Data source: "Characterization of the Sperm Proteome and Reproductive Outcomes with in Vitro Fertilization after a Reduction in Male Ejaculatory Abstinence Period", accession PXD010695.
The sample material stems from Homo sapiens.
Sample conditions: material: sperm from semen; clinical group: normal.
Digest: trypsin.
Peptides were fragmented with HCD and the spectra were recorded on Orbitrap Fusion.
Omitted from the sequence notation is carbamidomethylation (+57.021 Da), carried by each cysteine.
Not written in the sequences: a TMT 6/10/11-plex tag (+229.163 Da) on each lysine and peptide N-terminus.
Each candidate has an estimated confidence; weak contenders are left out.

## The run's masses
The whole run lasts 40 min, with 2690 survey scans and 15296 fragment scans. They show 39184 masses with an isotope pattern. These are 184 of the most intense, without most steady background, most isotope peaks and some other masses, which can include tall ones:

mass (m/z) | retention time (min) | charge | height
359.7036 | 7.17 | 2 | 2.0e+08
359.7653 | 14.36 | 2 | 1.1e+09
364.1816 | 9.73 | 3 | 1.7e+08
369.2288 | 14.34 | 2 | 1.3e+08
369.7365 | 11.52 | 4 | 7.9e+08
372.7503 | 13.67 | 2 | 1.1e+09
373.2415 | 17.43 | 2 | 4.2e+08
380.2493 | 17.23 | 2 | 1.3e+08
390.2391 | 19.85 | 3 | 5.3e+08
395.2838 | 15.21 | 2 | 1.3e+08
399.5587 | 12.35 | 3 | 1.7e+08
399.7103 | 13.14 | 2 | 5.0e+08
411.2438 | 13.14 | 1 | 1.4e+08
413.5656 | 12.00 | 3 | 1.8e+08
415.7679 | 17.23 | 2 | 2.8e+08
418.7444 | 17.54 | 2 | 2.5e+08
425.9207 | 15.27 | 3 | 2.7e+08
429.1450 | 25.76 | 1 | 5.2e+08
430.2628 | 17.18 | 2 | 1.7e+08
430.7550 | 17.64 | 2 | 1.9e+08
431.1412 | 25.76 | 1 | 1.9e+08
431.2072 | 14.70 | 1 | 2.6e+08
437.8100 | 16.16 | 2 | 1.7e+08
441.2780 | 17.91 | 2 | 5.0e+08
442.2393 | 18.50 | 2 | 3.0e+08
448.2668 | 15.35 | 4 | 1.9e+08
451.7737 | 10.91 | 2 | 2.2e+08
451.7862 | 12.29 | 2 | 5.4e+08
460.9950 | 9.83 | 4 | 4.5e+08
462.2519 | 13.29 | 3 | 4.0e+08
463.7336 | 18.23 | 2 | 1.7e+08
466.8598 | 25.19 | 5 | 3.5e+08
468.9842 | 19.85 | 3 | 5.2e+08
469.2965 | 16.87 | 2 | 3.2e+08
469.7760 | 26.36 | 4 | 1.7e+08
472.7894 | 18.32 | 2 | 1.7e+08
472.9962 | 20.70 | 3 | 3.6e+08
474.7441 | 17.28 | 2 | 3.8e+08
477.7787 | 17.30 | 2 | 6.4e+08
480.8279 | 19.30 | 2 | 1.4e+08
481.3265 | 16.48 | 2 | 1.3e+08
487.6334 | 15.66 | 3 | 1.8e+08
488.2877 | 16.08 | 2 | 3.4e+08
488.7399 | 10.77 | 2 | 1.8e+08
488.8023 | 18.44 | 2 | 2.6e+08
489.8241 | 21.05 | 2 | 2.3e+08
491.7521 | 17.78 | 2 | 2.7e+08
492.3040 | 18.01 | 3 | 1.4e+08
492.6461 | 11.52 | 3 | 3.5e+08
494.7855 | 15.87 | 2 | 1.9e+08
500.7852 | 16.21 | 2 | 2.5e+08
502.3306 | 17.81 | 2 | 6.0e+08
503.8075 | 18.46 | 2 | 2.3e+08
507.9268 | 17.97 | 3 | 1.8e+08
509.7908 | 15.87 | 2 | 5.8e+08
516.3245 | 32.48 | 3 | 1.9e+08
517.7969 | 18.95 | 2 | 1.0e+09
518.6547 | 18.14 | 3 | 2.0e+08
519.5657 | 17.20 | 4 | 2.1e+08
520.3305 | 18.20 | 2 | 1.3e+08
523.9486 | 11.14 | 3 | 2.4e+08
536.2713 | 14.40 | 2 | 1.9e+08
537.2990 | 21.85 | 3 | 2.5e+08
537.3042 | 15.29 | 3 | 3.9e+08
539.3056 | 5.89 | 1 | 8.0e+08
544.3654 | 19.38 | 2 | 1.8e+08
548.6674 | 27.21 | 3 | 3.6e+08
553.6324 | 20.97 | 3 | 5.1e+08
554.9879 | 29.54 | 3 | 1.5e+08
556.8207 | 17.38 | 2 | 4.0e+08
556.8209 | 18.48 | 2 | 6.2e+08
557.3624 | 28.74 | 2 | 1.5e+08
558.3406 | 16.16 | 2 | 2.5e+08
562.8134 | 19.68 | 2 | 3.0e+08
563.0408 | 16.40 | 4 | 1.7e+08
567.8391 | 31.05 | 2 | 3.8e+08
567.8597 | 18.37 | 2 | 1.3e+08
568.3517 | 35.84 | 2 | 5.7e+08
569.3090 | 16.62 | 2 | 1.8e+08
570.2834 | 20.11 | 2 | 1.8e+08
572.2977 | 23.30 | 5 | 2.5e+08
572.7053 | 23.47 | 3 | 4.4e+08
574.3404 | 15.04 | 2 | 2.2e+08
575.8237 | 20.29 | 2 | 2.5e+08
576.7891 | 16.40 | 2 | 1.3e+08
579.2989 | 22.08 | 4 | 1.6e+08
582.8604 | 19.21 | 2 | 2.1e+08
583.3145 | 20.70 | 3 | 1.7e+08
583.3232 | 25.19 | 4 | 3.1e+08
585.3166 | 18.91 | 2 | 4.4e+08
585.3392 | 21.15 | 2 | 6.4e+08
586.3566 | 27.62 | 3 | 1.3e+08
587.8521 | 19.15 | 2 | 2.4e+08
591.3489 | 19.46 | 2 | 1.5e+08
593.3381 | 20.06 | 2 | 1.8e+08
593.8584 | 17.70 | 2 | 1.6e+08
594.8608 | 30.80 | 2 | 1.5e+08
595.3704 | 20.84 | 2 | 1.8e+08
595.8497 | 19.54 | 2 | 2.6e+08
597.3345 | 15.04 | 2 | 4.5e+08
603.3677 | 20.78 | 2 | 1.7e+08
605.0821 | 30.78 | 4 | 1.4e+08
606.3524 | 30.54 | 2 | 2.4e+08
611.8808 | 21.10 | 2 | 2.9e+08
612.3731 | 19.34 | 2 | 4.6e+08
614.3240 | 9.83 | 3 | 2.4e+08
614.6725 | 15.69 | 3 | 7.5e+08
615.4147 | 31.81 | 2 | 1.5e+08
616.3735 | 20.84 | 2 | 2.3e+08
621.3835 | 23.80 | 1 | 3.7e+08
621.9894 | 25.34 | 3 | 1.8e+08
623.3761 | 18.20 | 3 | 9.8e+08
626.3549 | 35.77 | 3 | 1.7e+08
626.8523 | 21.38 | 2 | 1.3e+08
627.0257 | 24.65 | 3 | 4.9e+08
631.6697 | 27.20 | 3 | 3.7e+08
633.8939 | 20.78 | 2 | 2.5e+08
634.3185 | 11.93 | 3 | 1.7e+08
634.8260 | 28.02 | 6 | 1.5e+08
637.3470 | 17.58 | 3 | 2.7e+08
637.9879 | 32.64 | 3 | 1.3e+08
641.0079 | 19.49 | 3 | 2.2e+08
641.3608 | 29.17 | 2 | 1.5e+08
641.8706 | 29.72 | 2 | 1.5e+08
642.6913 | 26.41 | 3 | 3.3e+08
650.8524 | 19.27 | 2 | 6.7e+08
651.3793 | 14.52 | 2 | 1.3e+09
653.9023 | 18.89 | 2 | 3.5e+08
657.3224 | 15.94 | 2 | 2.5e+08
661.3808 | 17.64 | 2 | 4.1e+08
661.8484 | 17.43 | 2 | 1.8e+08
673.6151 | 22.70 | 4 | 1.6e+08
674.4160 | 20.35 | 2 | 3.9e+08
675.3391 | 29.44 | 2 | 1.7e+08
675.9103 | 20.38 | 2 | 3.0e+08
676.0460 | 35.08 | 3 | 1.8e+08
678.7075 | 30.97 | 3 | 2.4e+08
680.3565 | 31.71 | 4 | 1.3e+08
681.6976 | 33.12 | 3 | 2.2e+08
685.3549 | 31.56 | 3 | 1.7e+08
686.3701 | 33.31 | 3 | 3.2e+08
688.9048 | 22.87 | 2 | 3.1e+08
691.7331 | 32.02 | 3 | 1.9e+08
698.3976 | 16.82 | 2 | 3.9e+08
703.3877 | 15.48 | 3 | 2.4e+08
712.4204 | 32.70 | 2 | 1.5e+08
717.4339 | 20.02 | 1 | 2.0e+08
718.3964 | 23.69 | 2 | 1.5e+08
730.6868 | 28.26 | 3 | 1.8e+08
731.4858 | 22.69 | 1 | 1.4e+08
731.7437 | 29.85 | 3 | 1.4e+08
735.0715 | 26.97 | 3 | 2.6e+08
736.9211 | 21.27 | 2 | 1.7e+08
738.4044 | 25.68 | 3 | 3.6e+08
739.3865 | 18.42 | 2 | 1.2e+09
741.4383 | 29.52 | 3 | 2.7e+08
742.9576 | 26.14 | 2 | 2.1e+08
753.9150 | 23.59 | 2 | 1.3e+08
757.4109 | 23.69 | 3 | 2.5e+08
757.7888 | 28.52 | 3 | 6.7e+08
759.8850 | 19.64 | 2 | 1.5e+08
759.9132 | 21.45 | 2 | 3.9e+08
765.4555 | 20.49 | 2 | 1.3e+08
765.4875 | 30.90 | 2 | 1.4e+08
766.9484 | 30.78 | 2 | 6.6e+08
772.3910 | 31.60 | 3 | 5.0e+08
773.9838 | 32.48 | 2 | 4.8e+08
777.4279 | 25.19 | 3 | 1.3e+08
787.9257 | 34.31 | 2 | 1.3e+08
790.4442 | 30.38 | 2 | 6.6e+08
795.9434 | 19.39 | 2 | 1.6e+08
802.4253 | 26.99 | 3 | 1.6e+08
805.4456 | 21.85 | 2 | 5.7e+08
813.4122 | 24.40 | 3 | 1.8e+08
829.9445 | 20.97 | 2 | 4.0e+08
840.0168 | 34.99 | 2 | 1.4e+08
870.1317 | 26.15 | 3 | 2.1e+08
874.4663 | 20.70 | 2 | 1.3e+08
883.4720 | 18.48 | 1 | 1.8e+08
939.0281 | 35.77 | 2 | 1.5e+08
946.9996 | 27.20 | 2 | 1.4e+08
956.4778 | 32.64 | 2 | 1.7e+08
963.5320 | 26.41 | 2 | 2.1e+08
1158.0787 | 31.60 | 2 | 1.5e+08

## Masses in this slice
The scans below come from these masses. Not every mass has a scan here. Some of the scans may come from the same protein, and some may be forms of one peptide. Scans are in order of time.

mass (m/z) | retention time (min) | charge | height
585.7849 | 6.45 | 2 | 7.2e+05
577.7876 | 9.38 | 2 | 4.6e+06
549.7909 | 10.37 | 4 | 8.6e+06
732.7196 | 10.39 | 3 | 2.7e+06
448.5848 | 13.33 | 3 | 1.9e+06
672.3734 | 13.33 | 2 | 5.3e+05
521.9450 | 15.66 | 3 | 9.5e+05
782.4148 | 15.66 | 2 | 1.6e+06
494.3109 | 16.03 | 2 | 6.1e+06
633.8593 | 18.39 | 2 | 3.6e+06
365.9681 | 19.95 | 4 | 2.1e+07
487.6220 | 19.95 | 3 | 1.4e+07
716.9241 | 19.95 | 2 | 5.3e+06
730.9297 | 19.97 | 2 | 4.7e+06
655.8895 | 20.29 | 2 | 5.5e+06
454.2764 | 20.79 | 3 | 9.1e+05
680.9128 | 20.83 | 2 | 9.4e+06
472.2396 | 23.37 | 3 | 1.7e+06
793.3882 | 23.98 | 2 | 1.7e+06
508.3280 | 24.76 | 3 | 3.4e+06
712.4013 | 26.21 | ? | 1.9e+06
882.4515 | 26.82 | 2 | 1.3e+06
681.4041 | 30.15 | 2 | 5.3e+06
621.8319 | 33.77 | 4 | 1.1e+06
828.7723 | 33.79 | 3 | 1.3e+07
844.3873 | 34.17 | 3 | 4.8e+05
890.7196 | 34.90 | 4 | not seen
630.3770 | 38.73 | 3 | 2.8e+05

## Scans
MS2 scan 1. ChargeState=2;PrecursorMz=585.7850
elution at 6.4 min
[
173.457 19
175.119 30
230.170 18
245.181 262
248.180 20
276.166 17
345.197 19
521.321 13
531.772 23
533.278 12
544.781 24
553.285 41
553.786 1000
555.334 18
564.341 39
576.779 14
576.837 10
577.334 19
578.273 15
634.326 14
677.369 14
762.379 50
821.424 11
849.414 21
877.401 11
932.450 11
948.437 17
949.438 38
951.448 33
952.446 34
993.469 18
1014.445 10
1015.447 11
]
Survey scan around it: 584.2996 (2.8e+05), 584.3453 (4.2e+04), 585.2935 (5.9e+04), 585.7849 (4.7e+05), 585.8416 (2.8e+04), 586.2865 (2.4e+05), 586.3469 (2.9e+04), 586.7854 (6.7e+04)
What it could be: {"DTSTQSM[Oxidation]R": "fairly high, 90%"}
Fragment matches:
y1	175.119
b1	345.197
b3	533.278
b4	634.326
b5	762.379
b6	849.414
b7-CH4SO	932.450
a6	821.424
precursor-CH4SO(2+)	553.786
precursor-H2O(2+)	576.779
tag ion	230.170

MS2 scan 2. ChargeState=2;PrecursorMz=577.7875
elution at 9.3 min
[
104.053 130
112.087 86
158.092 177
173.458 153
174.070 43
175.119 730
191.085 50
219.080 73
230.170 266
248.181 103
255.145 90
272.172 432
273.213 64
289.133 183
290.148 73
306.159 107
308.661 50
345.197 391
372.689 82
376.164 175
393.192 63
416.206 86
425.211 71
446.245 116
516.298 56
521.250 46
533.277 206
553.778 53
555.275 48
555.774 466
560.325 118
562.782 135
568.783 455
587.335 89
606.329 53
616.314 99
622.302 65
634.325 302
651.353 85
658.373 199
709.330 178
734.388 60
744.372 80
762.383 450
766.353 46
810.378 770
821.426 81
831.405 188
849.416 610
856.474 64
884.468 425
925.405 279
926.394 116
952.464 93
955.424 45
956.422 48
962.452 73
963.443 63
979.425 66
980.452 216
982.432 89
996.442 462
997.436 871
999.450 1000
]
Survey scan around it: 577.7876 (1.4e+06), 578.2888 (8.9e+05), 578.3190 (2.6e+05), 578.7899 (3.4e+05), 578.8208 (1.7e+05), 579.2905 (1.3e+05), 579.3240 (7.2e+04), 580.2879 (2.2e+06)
Relative to scan 1, this peptide measures about 15.99 Da lighter. Recurring here: that scan's b1, b3, b4, b5, b6 and y1.
What it could be: {"DTSTQSMR": "high, 99%"}
Fragment matches:
y1	175.119
y2	306.159
y3	393.192
y4	521.250
y5	622.302
y6	709.330
y7	810.378
b1	345.197
b2	446.245
b3	533.277
b4	634.325
b5	762.383
b6	849.416
b7	980.452
y1-NH3	158.092
y2-NH3	289.133
y3-NH3	376.164
b4-H2O	616.314
b5-H2O	744.372
b6-H2O	831.405
b7-H2O	962.452
a4	606.329
a5	734.388
a6	821.426
a7	952.464
precursor-H2O(2+)	568.783
SM-CO internal	191.085
SM internal	219.080
immonium M	104.053
immonium R-NH3	112.087
tag ion	230.170

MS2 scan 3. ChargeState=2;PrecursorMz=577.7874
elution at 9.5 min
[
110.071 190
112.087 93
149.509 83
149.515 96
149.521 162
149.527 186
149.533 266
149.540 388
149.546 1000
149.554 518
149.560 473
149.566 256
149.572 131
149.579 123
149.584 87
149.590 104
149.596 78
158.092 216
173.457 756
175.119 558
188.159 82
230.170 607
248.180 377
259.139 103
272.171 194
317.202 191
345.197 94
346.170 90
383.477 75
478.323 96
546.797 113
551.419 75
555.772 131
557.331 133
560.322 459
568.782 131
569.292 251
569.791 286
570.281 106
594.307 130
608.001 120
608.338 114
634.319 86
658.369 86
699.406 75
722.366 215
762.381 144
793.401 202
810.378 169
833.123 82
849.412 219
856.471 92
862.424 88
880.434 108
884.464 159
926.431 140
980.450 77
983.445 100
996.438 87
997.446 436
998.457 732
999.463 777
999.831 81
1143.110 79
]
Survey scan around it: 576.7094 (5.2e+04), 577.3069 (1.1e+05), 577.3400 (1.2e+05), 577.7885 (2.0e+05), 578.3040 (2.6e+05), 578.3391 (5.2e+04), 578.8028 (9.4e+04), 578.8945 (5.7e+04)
The same precursor as scan 2 and at about the same time. The peaks in common include that scan's b1, b4, b5, b6, b7, y1 and y7.
What it could be: {"DTSTQSMR": "fairly high, 90%"}
Fragment matches:
y1	175.119
y7	810.378
b1	345.197
b4	634.319
b5	762.381
b6	849.412
b7	980.450
y1-NH3	158.092
a1	317.202
precursor-H2O(2+)	568.782
immonium R-NH3	112.087
tag ion	230.170

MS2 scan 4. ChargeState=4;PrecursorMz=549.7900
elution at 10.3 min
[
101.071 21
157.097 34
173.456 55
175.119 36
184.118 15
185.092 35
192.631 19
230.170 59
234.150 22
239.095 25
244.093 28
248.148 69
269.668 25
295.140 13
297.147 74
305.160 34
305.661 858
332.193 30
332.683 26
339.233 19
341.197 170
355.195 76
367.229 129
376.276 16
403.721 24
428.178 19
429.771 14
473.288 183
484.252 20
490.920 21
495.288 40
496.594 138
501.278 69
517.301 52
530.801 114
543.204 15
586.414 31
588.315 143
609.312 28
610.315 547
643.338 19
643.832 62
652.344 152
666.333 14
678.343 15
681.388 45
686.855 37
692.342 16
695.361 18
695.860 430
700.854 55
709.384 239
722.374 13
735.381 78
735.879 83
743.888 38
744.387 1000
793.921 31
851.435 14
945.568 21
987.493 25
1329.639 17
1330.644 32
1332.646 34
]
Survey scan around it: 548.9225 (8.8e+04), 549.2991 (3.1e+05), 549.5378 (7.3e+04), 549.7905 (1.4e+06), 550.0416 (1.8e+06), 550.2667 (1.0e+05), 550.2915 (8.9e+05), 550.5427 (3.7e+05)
What it could be: {"HQDVPSQDDSKPTQR": "high, 99%"}
Fragment matches:
y1	175.119
y4	501.278
y5(2+)	429.771
y6	945.568
y6(2+)	473.288
y7(2+)	530.801
y8(2+)	588.315
y9(2+)	652.344
y10(2+)	695.860
y11(2+)	744.387
y11(3+)	496.594
y12(2+)	793.921
y13(2+)	851.435
b1	367.229
b1(2+)	184.118
b2	495.288
b2(2+)	248.148
b3	610.315
b3(2+)	305.661
b4	709.384
b4(2+)	355.195
b5(2+)	403.721
y4-NH3	484.252
y9-H2O(2+)	643.338
y9-NH3(2+)	643.832
y10-H2O(2+)	686.855
y11-H2O(2+)	735.381
y11-NH3(2+)	735.879
b3-NH3(2+)	297.147
a1	339.233
a4	681.388
PS-CO internal	157.097
PS internal	185.092
QD internal	244.093
PSQD internal	428.178
PSQDD internal	543.204
immonium Q	101.071
tag ion	230.170

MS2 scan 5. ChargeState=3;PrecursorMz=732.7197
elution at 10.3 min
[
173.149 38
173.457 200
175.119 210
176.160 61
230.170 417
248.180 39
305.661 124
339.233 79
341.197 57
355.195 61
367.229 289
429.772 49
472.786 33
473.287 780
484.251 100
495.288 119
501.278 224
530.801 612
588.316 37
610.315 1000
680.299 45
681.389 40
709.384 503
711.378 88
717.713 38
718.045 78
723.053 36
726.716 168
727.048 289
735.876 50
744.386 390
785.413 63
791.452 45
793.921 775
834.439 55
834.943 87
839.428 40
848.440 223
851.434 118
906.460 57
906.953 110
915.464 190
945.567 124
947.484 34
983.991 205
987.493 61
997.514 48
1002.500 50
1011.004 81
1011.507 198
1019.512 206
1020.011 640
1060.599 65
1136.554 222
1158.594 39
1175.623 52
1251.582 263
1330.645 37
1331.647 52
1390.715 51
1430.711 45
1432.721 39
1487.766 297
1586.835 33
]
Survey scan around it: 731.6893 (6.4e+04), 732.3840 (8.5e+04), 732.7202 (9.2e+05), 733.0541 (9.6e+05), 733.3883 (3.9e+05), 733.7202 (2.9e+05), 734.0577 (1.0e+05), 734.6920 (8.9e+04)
The same neutral mass as scan 4, in a different charge state and at about the same time. Recurring here: that scan's y5(2+), y6, y6(2+), y7(2+), y8(2+), y11(2+), y12(2+) and y13(2+).
What it could be: {"HQDVPSQDDSKPTQR": "high, 99%"}
Fragment matches:
y1	175.119
y4	501.278
y5(2+)	429.772
y6	945.567
y6(2+)	473.287
y7	1060.599
y7(2+)	530.801
y8	1175.623
y8(2+)	588.316
y10	1390.715
y11	1487.766
y11(2+)	744.386
y12	1586.835
y12(2+)	793.921
y13(2+)	851.434
y14(2+)	915.464
b1	367.229
b2	495.288
b3	610.315
b3(2+)	305.661
b4	709.384
b4(2+)	355.195
b8	1136.554
b9	1251.582
b11(2+)	848.440
b13(2+)	947.484
y4-NH3	484.251
y8-NH3	1158.594
y11-NH3(2+)	735.876
y12-NH3(2+)	785.413
y14-H2O(2+)	906.460
y14-NH3(2+)	906.953
b11-H2O(2+)	839.428
a1	339.233
a4	681.389
precursor-H2O(3+)	726.716
precursor-NH3(3+)	727.048
tag ion	230.170

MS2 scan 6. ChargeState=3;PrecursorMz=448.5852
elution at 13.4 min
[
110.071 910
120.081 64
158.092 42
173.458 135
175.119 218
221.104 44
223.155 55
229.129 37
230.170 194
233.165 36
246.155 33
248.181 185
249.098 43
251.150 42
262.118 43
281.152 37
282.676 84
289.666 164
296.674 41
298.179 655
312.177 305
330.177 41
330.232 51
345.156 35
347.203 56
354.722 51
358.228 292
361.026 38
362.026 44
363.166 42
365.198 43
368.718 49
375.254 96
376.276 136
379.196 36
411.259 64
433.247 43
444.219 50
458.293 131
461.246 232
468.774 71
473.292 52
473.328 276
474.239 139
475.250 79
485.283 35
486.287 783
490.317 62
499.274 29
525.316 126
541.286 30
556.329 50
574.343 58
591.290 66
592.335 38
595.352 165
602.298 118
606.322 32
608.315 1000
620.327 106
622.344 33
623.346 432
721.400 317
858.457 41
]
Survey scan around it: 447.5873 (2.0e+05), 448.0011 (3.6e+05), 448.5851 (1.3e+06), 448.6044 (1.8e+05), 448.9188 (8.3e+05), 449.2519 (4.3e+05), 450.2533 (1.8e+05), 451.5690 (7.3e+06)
What it could be: {"QQHIFNTAR": "high, 99%"}
Fragment matches:
y1	175.119
y2	246.155
y3	347.203
y4	461.246
y5	608.315
y6	721.400
y7	858.457
b1	358.228
b2	486.287
b3	623.346
b3(2+)	312.177
b4(2+)	368.718
b6(2+)	499.274
y1-NH3	158.092
y2-NH3	229.129
y3-NH3	330.177
y4-NH3	444.219
y5-NH3	591.290
b3-NH3	606.322
b5-H2O(2+)	433.247
b7-NH3(2+)	541.286
a1	330.232
a2	458.293
a3	595.352
HI-CO internal	223.155
HI internal	251.150
FN internal	262.118
FNT-H2O internal	345.156
FNT internal	363.166
immonium H	110.071
immonium F	120.081
tag ion	230.170

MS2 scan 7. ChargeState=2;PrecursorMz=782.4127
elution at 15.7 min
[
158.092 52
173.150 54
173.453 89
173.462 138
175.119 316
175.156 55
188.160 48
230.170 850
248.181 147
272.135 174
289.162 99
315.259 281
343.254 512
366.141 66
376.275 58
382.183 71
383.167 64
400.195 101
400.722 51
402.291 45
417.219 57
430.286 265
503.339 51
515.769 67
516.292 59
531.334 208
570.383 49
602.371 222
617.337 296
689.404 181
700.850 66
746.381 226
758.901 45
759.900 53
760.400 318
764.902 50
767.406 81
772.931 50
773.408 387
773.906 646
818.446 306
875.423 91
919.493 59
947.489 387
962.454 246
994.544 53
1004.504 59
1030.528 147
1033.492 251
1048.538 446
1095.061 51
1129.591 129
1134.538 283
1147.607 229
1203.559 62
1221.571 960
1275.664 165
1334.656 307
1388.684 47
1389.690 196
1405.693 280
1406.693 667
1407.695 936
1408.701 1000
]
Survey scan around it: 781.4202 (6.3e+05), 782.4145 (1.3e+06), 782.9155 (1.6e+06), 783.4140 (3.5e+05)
What it could be: {"LSTASEETVQNR": "high, 99%"}
Fragment matches:
y1	175.119
y2	289.162
y3	417.219
y4	516.292
y5	617.337
y6	746.381
y7	875.423
y8	962.454
y9	1033.492
y10	1134.538
y11	1221.571
b1	343.254
b2	430.286
b3	531.334
b4	602.371
b5	689.404
b6	818.446
b7	947.489
b8	1048.538
b9	1147.607
b10	1275.664
y1-NH3	158.092
y2-NH3	272.135
y3-NH3	400.195
y11-H2O	1203.559
b8-H2O	1030.528
b9-H2O	1129.591
a1	315.259
a2	402.291
a3	503.339
a7	919.493
precursor-H2O(2+)	773.408
precursor-NH3(2+)	773.906
tag ion	230.170

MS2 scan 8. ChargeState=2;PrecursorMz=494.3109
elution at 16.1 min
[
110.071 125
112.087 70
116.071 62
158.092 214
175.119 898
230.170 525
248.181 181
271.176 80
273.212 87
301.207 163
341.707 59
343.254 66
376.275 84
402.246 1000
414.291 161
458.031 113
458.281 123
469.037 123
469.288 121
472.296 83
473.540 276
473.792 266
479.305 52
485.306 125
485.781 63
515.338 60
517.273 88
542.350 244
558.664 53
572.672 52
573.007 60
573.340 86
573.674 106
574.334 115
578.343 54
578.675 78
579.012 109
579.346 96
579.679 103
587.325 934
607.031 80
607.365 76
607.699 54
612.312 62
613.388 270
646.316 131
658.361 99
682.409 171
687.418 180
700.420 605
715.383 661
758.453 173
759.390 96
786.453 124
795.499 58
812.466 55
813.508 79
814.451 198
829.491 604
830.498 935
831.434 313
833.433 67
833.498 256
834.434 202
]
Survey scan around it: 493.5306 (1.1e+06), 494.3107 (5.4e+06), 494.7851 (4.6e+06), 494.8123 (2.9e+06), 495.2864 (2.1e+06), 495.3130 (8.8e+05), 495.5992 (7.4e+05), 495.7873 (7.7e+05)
What it could be: {"AIQASIR": "low, 50%", "ALQASLR": "low, 50%"}
Fragment matches (best match):
y1	175.119
y5	574.334
y6	687.418
b1	301.207
b2	414.291
b3	542.350
b4	613.388
b5	700.420
b6	813.508
y1-NH3	158.092
y2-NH3	271.176
b5-H2O	682.409
b6-H2O	795.499
a1	273.212
precursor-H2O(2+)	485.306
immonium R-NH3	112.087
tag ion	230.170

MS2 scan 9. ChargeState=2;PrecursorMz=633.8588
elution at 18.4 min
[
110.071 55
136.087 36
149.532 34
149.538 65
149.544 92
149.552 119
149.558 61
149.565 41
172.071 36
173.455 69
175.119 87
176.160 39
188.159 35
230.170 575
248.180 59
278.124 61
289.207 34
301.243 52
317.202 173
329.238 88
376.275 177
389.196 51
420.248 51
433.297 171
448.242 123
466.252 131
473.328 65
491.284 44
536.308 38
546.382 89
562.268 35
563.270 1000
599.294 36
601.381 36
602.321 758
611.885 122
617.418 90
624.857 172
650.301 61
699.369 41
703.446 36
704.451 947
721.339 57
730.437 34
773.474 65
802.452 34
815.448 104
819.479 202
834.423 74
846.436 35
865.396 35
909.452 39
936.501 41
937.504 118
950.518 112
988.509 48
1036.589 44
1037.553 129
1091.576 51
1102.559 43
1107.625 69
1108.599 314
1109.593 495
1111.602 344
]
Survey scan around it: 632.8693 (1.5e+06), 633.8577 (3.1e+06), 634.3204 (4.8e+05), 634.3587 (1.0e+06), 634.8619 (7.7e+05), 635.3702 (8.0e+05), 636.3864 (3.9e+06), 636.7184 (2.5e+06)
What it could be: {"SMN[Deamidated]SALGK": "high, 99%"}
Fragment matches:
y1	376.275
y2	433.297
y3	546.382
y4	617.418
y5	704.451
y6	819.479
y7	950.518
b1	317.202
b2	448.242
b3	563.270
b4	650.301
b5	721.339
b6	834.423
y6-NH3	802.452
a1	289.207
a2	420.248
precursor-H2O(2+)	624.857
tag ion	230.170

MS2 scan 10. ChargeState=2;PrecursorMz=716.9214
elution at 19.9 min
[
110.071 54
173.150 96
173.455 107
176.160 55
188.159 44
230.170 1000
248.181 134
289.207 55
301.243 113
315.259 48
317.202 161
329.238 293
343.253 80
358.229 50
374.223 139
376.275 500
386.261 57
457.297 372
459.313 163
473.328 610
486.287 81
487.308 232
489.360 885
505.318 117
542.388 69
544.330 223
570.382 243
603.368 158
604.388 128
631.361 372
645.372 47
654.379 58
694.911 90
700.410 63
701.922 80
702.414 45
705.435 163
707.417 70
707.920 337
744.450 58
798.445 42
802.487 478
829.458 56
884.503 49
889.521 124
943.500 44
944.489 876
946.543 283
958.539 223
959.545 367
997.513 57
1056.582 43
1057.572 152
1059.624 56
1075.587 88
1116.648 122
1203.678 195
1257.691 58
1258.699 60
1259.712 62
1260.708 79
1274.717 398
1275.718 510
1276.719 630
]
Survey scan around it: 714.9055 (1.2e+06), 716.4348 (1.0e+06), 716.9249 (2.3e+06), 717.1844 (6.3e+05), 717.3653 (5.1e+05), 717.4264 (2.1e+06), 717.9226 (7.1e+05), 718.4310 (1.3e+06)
What it could be: {"SGLGSPTDIK": "high, 99%"}
Fragment matches:
y1	376.275
y2	489.360
y3	604.388
y4	705.435
y5	802.487
y6	889.521
y7	946.543
y8	1059.624
y9	1116.648
b1	317.202
b2	374.223
b3	487.308
b4	544.330
b5	631.361
b7	829.458
b8	944.489
b9	1057.572
a1	289.207
a3	459.313
a5	603.368
precursor-H2O(2+)	707.920
tag ion	230.170

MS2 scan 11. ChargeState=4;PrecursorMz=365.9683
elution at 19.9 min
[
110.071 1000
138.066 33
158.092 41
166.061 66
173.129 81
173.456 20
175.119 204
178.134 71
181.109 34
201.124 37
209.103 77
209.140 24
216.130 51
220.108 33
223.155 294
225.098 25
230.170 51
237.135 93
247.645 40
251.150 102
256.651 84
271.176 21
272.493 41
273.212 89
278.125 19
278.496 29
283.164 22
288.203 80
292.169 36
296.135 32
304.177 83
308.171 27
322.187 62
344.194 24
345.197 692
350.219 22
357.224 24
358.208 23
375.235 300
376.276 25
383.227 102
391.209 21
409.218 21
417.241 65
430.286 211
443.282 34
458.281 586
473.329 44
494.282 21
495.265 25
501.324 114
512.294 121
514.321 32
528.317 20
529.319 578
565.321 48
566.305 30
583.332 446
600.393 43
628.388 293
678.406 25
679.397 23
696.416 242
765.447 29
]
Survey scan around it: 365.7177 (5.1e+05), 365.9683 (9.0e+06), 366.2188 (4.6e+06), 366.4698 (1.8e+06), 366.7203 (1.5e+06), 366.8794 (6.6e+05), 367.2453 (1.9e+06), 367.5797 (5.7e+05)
What it could be: {"DLAVHIAHSLR": "high, 99%"}
Fragment matches:
y1	175.119
y2	288.203
y3	375.235
y4	512.294
y4(2+)	256.651
y5	583.332
y5(2+)	292.169
y6	696.416
y7(2+)	417.241
y7(3+)	278.496
b1	345.197
b2	458.281
b3	529.319
b4	628.388
b5	765.447
b5(2+)	383.227
y1-NH3	158.092
y2-NH3	271.176
y3-H2O	357.224
y3-NH3	358.208
y4-H2O	494.282
y4-NH3	495.265
y4-H2O(2+)	247.645
y5-H2O	565.321
y5-NH3	566.305
y5-H2O(2+)	283.164
y6-H2O	678.406
a2	430.286
a3	501.324
a4	600.393
SL-CO internal	173.129
AH-CO internal	181.109
SL internal	201.124
AH internal	209.103
VH-CO internal	209.140
HI-CO internal	223.155
HS internal	225.098
VH internal	237.135
HI internal	251.150
AHS-H2O internal	278.125
AHS internal	296.135
AVH internal	308.171
HIA internal	322.187
VHI internal	350.219
IAHS internal	409.218
immonium H	110.071
tag ion	230.170

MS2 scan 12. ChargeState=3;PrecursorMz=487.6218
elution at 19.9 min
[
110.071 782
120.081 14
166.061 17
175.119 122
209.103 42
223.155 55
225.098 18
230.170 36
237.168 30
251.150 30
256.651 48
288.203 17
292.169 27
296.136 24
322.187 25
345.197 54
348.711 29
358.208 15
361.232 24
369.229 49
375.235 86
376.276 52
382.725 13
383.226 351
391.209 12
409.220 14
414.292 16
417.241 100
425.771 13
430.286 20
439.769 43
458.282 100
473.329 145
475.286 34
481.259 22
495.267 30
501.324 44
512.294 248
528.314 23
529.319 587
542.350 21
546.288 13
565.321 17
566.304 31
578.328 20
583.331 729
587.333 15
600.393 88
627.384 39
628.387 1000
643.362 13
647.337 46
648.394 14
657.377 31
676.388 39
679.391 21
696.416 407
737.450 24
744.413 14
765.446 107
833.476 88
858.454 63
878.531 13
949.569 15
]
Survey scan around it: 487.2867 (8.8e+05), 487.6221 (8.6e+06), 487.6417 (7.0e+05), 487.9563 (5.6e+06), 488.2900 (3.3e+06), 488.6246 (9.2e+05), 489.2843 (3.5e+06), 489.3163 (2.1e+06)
The same neutral mass as scan 11, at another charge and at about the same time. Recurring here: that scan's y2, y3, y4, y4(2+), y5, y5(2+), y6 and y7(2+).
What it could be: {"DLAVHIAHSLR": "high, 99%"}
Fragment matches:
y1	175.119
y2	288.203
y3	375.235
y4	512.294
y4(2+)	256.651
y5	583.331
y5(2+)	292.169
y6	696.416
y6(2+)	348.711
y7	833.476
y7(2+)	417.241
b1	345.197
b2	458.282
b3	529.319
b4	628.387
b5	765.446
b5(2+)	383.226
b6	878.531
b6(2+)	439.769
b7	949.569
b7(2+)	475.286
b9(2+)	587.333
y3-NH3	358.208
y4-NH3	495.267
y5-H2O	565.321
y5-NH3	566.304
y6-NH3	679.391
b9-H2O(2+)	578.328
a2	430.286
a3	501.324
a4	600.393
a5	737.450
AH internal	209.103
HI-CO internal	223.155
HS internal	225.098
HI internal	251.150
AHS internal	296.136
HIA internal	322.187
IAHS internal	409.220
immonium H	110.071
tag ion	230.170

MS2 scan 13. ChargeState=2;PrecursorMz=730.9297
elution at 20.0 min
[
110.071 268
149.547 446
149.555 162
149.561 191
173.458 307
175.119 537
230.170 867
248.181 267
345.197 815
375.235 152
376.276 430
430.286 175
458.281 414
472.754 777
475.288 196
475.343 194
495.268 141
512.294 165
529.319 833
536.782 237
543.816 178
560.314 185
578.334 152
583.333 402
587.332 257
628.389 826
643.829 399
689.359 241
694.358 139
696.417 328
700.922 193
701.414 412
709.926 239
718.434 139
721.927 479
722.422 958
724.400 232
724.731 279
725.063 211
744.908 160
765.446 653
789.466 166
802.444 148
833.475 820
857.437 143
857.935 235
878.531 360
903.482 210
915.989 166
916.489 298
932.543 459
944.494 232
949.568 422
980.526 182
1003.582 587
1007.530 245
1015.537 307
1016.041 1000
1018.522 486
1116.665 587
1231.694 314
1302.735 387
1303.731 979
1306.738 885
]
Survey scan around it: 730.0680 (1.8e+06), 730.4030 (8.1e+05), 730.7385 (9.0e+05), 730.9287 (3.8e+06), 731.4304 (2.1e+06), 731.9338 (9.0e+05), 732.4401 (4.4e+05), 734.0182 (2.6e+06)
The same neutral mass as scan 11, at another charge and at about the same time. The peaks in common include scan 11's b3, b4, b5, y1, y3, y4, y5 and y6.
What it could be: {"DLAVHIAHSLR": "high, 99%"}
Fragment matches:
y1	175.119
y3	375.235
y4	512.294
y5	583.333
y6	696.417
y7	833.475
y8	932.543
y9	1003.582
y10	1116.665
b1	345.197
b2	458.281
b3	529.319
b4	628.389
b5	765.446
b6	878.531
b7	949.568
b7(2+)	475.288
b8(2+)	543.816
b9(2+)	587.332
y4-NH3	495.268
a2	430.286
precursor-H2O(2+)	721.927
precursor-NH3(2+)	722.422
immonium H	110.071
tag ion	230.170

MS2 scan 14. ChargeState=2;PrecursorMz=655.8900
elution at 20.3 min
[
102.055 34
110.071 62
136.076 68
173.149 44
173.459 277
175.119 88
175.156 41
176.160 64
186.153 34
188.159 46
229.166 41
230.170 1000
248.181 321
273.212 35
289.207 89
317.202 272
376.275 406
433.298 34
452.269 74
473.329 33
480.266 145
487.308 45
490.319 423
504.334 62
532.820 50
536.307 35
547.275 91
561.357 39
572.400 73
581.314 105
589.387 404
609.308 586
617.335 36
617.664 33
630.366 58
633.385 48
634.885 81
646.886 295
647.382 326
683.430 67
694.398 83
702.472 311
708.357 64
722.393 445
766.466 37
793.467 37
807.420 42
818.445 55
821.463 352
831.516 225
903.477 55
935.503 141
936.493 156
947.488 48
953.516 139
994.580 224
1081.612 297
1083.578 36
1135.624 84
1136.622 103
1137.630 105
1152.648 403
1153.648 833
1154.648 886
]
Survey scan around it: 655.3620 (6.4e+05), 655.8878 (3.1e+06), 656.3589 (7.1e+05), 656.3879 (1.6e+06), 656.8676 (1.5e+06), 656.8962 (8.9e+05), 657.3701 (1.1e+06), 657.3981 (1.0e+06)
What it could be: {"SYEIVNK": "high, 99%"}
Fragment matches:
y1	376.275
y2	490.319
y3	589.387
y4	702.472
y5	831.516
y6	994.580
b1	317.202
b2	480.266
b3	609.308
b4	722.393
b5	821.463
b6	935.503
a1	289.207
a2	452.269
a3	581.314
a4	694.398
a5	793.467
precursor-H2O(2+)	646.886
precursor-NH3(2+)	647.382
immonium E	102.055
immonium Y	136.076
tag ion	230.170

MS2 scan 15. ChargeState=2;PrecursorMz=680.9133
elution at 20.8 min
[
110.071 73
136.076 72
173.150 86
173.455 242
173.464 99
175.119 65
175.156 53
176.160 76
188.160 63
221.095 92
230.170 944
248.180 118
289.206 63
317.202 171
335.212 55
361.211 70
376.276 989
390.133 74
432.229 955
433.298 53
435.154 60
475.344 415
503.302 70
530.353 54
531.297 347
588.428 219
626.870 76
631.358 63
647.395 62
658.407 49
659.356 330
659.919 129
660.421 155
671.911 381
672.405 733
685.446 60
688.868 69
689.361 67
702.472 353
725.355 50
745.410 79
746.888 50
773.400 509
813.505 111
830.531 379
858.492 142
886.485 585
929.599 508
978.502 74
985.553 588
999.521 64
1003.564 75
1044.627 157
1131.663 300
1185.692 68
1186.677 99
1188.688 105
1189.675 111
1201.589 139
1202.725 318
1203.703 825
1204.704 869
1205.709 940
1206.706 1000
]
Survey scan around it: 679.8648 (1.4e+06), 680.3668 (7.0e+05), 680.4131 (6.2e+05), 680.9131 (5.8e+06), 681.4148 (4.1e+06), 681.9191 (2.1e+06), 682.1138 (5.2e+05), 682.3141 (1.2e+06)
What it could be: {"SDVQNLVK": "high, 99%"}
Fragment matches:
y1	376.276
y2	475.344
y3	588.428
y4	702.472
y5	830.531
y6	929.599
y7	1044.627
b1	317.202
b2	432.229
b3	531.297
b4	659.356
b5	773.400
b6	886.485
b7	985.553
y4-NH3	685.446
y5-NH3	813.505
a1	289.206
a3	503.302
a4	631.358
a6	858.492
precursor-H2O(2+)	671.911
precursor-NH3(2+)	672.405
tag ion	230.170

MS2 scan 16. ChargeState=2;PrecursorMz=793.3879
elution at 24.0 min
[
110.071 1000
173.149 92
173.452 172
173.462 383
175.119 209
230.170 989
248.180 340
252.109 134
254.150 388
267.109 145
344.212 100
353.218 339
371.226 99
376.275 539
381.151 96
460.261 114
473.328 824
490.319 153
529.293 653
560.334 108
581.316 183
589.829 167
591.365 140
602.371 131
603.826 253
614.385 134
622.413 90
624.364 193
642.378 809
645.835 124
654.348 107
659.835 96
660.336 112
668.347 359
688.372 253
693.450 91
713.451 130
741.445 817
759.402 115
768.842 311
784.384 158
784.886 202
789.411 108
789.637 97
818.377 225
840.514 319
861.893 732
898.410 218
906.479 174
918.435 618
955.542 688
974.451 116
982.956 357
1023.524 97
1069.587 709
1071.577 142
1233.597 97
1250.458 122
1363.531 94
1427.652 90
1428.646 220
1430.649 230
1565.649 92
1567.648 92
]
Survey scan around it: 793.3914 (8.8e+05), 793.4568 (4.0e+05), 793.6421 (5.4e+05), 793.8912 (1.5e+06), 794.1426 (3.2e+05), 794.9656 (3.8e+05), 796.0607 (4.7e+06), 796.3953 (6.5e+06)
What it could be: {"TELDTFSECVR": "fairly high, 90%"}
Fragment matches:
y1	175.119
y7	898.410
b2	460.261
b4	688.372
b7	1023.524
precursor-H2O(2+)	784.384
tag ion	230.170
precursor-H2O(2+)+i	784.886

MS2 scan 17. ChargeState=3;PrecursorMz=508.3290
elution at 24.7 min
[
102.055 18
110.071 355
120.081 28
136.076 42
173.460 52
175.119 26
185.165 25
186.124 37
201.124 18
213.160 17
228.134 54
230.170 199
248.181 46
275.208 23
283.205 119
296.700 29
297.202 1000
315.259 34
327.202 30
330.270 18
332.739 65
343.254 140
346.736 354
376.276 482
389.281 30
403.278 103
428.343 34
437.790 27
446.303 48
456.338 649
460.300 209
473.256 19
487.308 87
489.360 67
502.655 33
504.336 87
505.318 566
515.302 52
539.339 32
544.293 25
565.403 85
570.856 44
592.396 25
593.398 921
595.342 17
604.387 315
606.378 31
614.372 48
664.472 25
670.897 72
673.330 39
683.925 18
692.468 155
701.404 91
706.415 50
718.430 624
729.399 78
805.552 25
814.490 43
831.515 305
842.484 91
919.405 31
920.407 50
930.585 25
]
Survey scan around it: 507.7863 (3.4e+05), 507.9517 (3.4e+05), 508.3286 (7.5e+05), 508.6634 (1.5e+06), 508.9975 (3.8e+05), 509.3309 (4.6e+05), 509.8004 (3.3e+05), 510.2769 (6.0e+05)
What it could be: {"LIHVLNVEK": "high, 99%"}
Fragment matches:
y1	376.276
y2	505.318
y3	604.387
y4	718.430
y5	831.515
y6	930.585
b1	343.254
b2	456.338
b3	593.398
b3(2+)	297.202
b4	692.468
b4(2+)	346.736
b5	805.552
b5(2+)	403.278
b6(2+)	460.300
y2-H2O	487.308
y4-NH3	701.404
y5-NH3	814.490
a1	315.259
a2	428.343
a3	565.403
a4	664.472
precursor-NH3(3+)	502.655
VL-CO internal	185.165
VL internal	213.160
LN internal	228.134
VLN internal	327.202
immonium E	102.055
immonium H	110.071
tag ion	230.170

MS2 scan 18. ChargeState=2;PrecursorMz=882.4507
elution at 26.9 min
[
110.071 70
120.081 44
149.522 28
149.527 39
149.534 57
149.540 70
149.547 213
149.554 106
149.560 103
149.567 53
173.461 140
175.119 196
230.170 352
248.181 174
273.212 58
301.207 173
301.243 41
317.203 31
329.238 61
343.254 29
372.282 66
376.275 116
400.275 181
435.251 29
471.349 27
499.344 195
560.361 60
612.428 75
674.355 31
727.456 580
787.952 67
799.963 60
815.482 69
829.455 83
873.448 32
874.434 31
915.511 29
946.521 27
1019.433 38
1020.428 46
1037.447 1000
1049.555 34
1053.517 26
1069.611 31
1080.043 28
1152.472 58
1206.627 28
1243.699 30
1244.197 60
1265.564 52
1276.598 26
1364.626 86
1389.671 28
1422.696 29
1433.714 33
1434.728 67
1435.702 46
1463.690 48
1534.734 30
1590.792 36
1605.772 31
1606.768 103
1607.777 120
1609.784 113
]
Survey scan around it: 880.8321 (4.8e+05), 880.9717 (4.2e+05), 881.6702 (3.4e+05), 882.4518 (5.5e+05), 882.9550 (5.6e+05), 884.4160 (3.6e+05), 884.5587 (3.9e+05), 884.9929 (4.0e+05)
What it could be: {"AVVLDPSNGFNMDR": "fairly high, 90%"}
Fragment matches:
y1	175.119
y9	1037.447
y10	1152.472
y11	1265.564
y12	1364.626
y13	1463.690
b1	301.207
b2	400.275
b3	499.344
b4	612.428
b5	727.456
y9-H2O	1019.433
y9-NH3	1020.428
a1	273.212
a2	372.282
a3	471.349
precursor-H2O(2+)	873.448
immonium F	120.081
tag ion	230.170
Likely co-fragmented peptide: ITDDMDQVELK, 2+, precursor 882.97. Ions: y1 376.275, b4 674.355, y8 1206.627, b9 1276.598, b10 1389.671, y10 1422.696

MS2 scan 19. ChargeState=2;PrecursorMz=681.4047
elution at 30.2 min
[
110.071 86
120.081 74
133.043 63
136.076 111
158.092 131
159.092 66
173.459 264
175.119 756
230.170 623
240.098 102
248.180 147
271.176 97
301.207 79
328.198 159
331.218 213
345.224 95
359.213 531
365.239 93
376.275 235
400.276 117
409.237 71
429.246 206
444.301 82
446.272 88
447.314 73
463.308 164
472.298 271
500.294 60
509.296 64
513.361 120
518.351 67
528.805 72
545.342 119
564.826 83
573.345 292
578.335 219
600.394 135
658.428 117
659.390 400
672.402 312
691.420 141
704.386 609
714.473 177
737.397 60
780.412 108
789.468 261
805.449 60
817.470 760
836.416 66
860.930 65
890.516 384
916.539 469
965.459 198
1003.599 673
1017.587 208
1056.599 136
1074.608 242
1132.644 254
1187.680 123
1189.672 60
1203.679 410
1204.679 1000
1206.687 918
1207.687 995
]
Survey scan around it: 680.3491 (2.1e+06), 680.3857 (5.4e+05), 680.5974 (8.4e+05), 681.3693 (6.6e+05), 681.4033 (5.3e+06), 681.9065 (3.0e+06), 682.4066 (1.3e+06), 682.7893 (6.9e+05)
What it could be: {"ELTMIVTGIR": "high, 99%"}
Fragment matches:
y1	175.119
y3	345.224
y4	446.272
y5	545.342
y6	658.428
y7	789.468
y8	890.516
y9	1003.599
b1	359.213
b2	472.298
b3	573.345
b4	704.386
b5	817.470
b6	916.539
b7	1017.587
b8	1074.608
y1-NH3	158.092
y2-NH3	271.176
y3-NH3	328.198
y4-NH3	429.246
b8-H2O	1056.599
a1	331.218
a2	444.301
precursor-H2O(2+)	672.402
tag ion	230.170

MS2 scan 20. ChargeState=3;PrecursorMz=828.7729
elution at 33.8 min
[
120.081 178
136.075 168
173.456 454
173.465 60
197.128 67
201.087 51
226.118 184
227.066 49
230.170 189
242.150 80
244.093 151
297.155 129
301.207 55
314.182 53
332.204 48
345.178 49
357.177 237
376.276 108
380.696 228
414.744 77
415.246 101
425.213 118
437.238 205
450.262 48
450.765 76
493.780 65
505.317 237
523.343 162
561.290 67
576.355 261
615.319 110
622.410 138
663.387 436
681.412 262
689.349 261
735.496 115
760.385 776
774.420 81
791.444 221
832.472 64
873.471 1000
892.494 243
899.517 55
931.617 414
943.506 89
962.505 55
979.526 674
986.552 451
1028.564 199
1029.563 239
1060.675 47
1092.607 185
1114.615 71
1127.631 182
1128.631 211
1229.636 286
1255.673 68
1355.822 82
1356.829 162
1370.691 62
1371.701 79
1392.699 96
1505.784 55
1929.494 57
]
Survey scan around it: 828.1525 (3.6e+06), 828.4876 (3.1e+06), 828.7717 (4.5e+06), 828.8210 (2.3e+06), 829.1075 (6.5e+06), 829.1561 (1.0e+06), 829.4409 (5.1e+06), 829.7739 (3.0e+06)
What it could be: {"MEAQALLQDYISTQSAKE": "high, 99%"}
Fragment matches:
y2	505.317
y3	576.355
y4	663.387
y5	791.444
y6	892.494
y7	979.526
y8	1092.607
y9	1255.673
y10	1370.691
y15(2+)	962.505
b3	561.290
b4	689.349
b5	760.385
b6	873.471
b7	986.552
b8	1114.615
b9	1229.636
b10	1392.699
b11	1505.784
y5-NH3	774.420
EA internal	201.087
LQ internal	242.150
QD internal	244.093
LQD internal	357.177
immonium Y	136.075
tag ion	230.170
y10+i	1371.701
Likely co-fragmented peptide: APPSVFAEVPQAQPVLVFK, 3+, precursor 828.15. Ions: y1 376.276, y2 523.343, y3 622.410, b5 681.412, y4 735.496, b7 899.517, y6 931.617, b8 1028.564, b9 1127.631, y10 1355.822

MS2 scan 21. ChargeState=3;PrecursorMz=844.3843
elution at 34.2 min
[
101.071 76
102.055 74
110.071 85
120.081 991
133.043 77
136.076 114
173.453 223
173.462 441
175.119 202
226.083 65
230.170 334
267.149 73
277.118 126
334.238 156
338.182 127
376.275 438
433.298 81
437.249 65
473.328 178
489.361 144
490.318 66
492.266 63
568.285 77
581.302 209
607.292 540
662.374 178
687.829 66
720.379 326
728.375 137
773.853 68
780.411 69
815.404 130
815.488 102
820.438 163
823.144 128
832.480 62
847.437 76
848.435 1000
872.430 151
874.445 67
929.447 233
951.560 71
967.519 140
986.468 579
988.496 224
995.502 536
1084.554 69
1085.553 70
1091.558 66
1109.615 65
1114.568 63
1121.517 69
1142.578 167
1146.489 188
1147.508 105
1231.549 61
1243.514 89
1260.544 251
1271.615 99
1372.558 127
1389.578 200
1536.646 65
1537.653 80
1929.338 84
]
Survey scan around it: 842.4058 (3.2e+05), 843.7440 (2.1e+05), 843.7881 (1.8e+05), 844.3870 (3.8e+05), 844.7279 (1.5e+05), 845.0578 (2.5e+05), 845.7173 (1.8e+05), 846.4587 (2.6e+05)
What it could be: {"FDDLQFFENCGGGSFGSVYR": "high, 99%"}
Fragment matches:
y1	175.119
y2	338.182
y3	437.249
y5	581.302
y6	728.375
y7	815.404
y8	872.430
y9	929.447
y10	986.468
y11	1146.489
y12	1260.544
y13	1389.578
y14	1536.646
b2	492.266
b3	607.292
b4	720.379
b5	848.435
b6	995.502
b7	1142.578
b8	1271.615
y12-NH3	1243.514
y13-NH3	1372.558
a5	820.438
FE internal	277.118
immonium Q	101.071
immonium E	102.055
immonium F	120.081
immonium C(cam)	133.043
immonium Y	136.076
tag ion	230.170
y14+i	1537.653

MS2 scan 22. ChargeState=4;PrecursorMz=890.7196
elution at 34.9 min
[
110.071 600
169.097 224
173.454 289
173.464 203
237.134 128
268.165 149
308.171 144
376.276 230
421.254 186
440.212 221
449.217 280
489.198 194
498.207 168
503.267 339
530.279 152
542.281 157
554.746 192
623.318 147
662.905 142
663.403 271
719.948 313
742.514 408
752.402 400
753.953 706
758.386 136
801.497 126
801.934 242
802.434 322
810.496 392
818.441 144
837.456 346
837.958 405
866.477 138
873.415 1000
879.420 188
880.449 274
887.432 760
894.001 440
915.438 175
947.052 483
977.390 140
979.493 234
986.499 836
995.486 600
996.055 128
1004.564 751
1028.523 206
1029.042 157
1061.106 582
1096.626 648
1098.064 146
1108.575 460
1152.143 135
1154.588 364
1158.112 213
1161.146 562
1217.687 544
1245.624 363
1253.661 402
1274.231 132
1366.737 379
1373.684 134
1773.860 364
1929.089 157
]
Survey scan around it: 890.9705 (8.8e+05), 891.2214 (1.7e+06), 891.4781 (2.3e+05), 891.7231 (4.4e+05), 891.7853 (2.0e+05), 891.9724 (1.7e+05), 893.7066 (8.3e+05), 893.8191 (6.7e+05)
What it could be: {"GGEGIDDLPAVLHVAIPATMQHIDYQLETAR": "high, 99%"}
Fragment matches:
y7	880.449
y8	995.486
y9	1108.575
y10	1245.624
y10(2+)	623.318
y11	1373.684
y15	1773.860
y15(2+)	887.432
y17(2+)	979.493
y18(2+)	1029.042
b4	530.279
b6	758.386
b7	873.415
b8	986.499
b10	1154.588
b11	1253.661
b12	1366.737
b13(2+)	752.402
b14(2+)	801.934
b15(2+)	837.456
b16(2+)	894.001
b21(2+)	1158.112
PA internal	169.097
HV internal	237.134
PAV internal	268.165
HVA internal	308.171
AVLH internal	421.254
immonium H	110.071
b14(2+)+i	802.434
b15(2+)+i	837.958

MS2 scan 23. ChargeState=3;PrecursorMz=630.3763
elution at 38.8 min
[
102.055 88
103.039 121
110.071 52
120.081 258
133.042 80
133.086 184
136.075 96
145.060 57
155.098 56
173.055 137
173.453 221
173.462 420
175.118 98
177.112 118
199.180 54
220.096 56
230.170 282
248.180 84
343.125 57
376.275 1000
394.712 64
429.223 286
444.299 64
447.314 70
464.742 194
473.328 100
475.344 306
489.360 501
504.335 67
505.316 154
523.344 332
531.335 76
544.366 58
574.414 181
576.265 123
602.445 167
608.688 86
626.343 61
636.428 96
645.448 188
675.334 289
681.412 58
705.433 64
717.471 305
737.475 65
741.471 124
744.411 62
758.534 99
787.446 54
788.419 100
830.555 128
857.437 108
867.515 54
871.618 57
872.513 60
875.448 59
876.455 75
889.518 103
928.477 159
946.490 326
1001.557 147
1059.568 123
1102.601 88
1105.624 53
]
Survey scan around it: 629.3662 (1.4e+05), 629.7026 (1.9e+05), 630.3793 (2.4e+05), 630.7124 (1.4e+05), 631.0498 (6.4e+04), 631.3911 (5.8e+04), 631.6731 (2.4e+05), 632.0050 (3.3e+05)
What it could be: {"DCAVLSAIIDLIK": "high, 99%"}
Fragment matches:
y1	376.275
y2	489.360
y3	602.445
y4	717.471
y5	830.555
b3	576.265
b4	675.334
b5	788.419
b6	875.448
b7	946.490
b8	1059.568
b6-H2O	857.437
b7-H2O	928.477
immonium C(cam)	133.042
tag ion	230.170

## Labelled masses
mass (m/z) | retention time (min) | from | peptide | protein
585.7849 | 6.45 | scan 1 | DTSTQSM[Oxidation]R | CFAP206
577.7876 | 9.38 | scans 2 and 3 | DTSTQSMR | CFAP206
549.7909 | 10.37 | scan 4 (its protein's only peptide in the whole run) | HQDVPSQDDSKPTQR | AASDHPPT (rests on one peptide)
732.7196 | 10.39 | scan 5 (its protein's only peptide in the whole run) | HQDVPSQDDSKPTQR | AASDHPPT (rests on one peptide)
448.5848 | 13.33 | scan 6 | QQHIFNTAR | WDR62
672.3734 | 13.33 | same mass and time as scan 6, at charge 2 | QQHIFNTAR | WDR62
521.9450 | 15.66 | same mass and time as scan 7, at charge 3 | LSTASEETVQNR | WDR62
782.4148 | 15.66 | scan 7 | LSTASEETVQNR | WDR62
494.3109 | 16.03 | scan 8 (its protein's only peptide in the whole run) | AIQASIR (I or L uncertain) | TACC3 (or a close relative) (rests on one peptide)
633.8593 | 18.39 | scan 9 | SMN[Deamidated]SALGK | AIMP2
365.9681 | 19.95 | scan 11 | DLAVHIAHSLR | AARSD1
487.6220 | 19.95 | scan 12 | DLAVHIAHSLR | AARSD1
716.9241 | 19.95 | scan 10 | SGLGSPTDIK | CFAP206
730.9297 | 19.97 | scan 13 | DLAVHIAHSLR | AARSD1
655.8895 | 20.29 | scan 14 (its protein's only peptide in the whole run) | SYEIVNK | KCNU1 (rests on one peptide)
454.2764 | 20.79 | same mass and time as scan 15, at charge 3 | SDVQNLVK | CFAP206
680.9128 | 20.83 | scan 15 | SDVQNLVK | CFAP206
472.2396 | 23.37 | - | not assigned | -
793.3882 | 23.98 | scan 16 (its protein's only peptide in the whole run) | TELDTFSECVR | DRC3 (rests on one peptide)
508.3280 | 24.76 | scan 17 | LIHVLNVEK | WDR62
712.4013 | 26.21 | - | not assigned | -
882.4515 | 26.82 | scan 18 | AVVLDPSNGFNMDR | CFAP206
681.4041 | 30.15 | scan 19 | ELTMIVTGIR | CFAP206
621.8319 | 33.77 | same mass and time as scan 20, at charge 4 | MEAQALLQDYISTQSAKE | AARSD1
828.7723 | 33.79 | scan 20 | MEAQALLQDYISTQSAKE | AARSD1
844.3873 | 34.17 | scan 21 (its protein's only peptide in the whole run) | FDDLQFFENCGGGSFGSVYR | MAP3K20 (rests on one peptide)
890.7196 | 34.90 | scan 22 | GGEGIDDLPAVLHVAIPATMQHIDYQLETAR | CFAP206
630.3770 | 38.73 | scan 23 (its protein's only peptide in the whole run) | DCAVLSAIIDLIK | DHX36 (rests on one peptide)

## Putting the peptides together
- Scans 1, 2, 3, 10, 15, 18, 19 and 22: 6 peptides of Cilia- and flagella-associated protein 206 (CFAP206, Q8IYR0). These scans cover residues 39-52, 57-64, 142-151, 186-195, 204-234 and 577-584 of its 622 residues.
- Scans 6, 7 and 17: 3 peptides of WD repeat-containing protein 62 (WDR62, O43379). These scans cover residues 48-59, 103-111 and 560-568 of its 1518 residues.
- Scans 11, 12, 13 and 20: 2 peptides of Alanyl-tRNA editing protein Aarsd1 (AARSD1, Q9BTE6). These scans cover residues 295-305 and 395-412 of its 412 residues.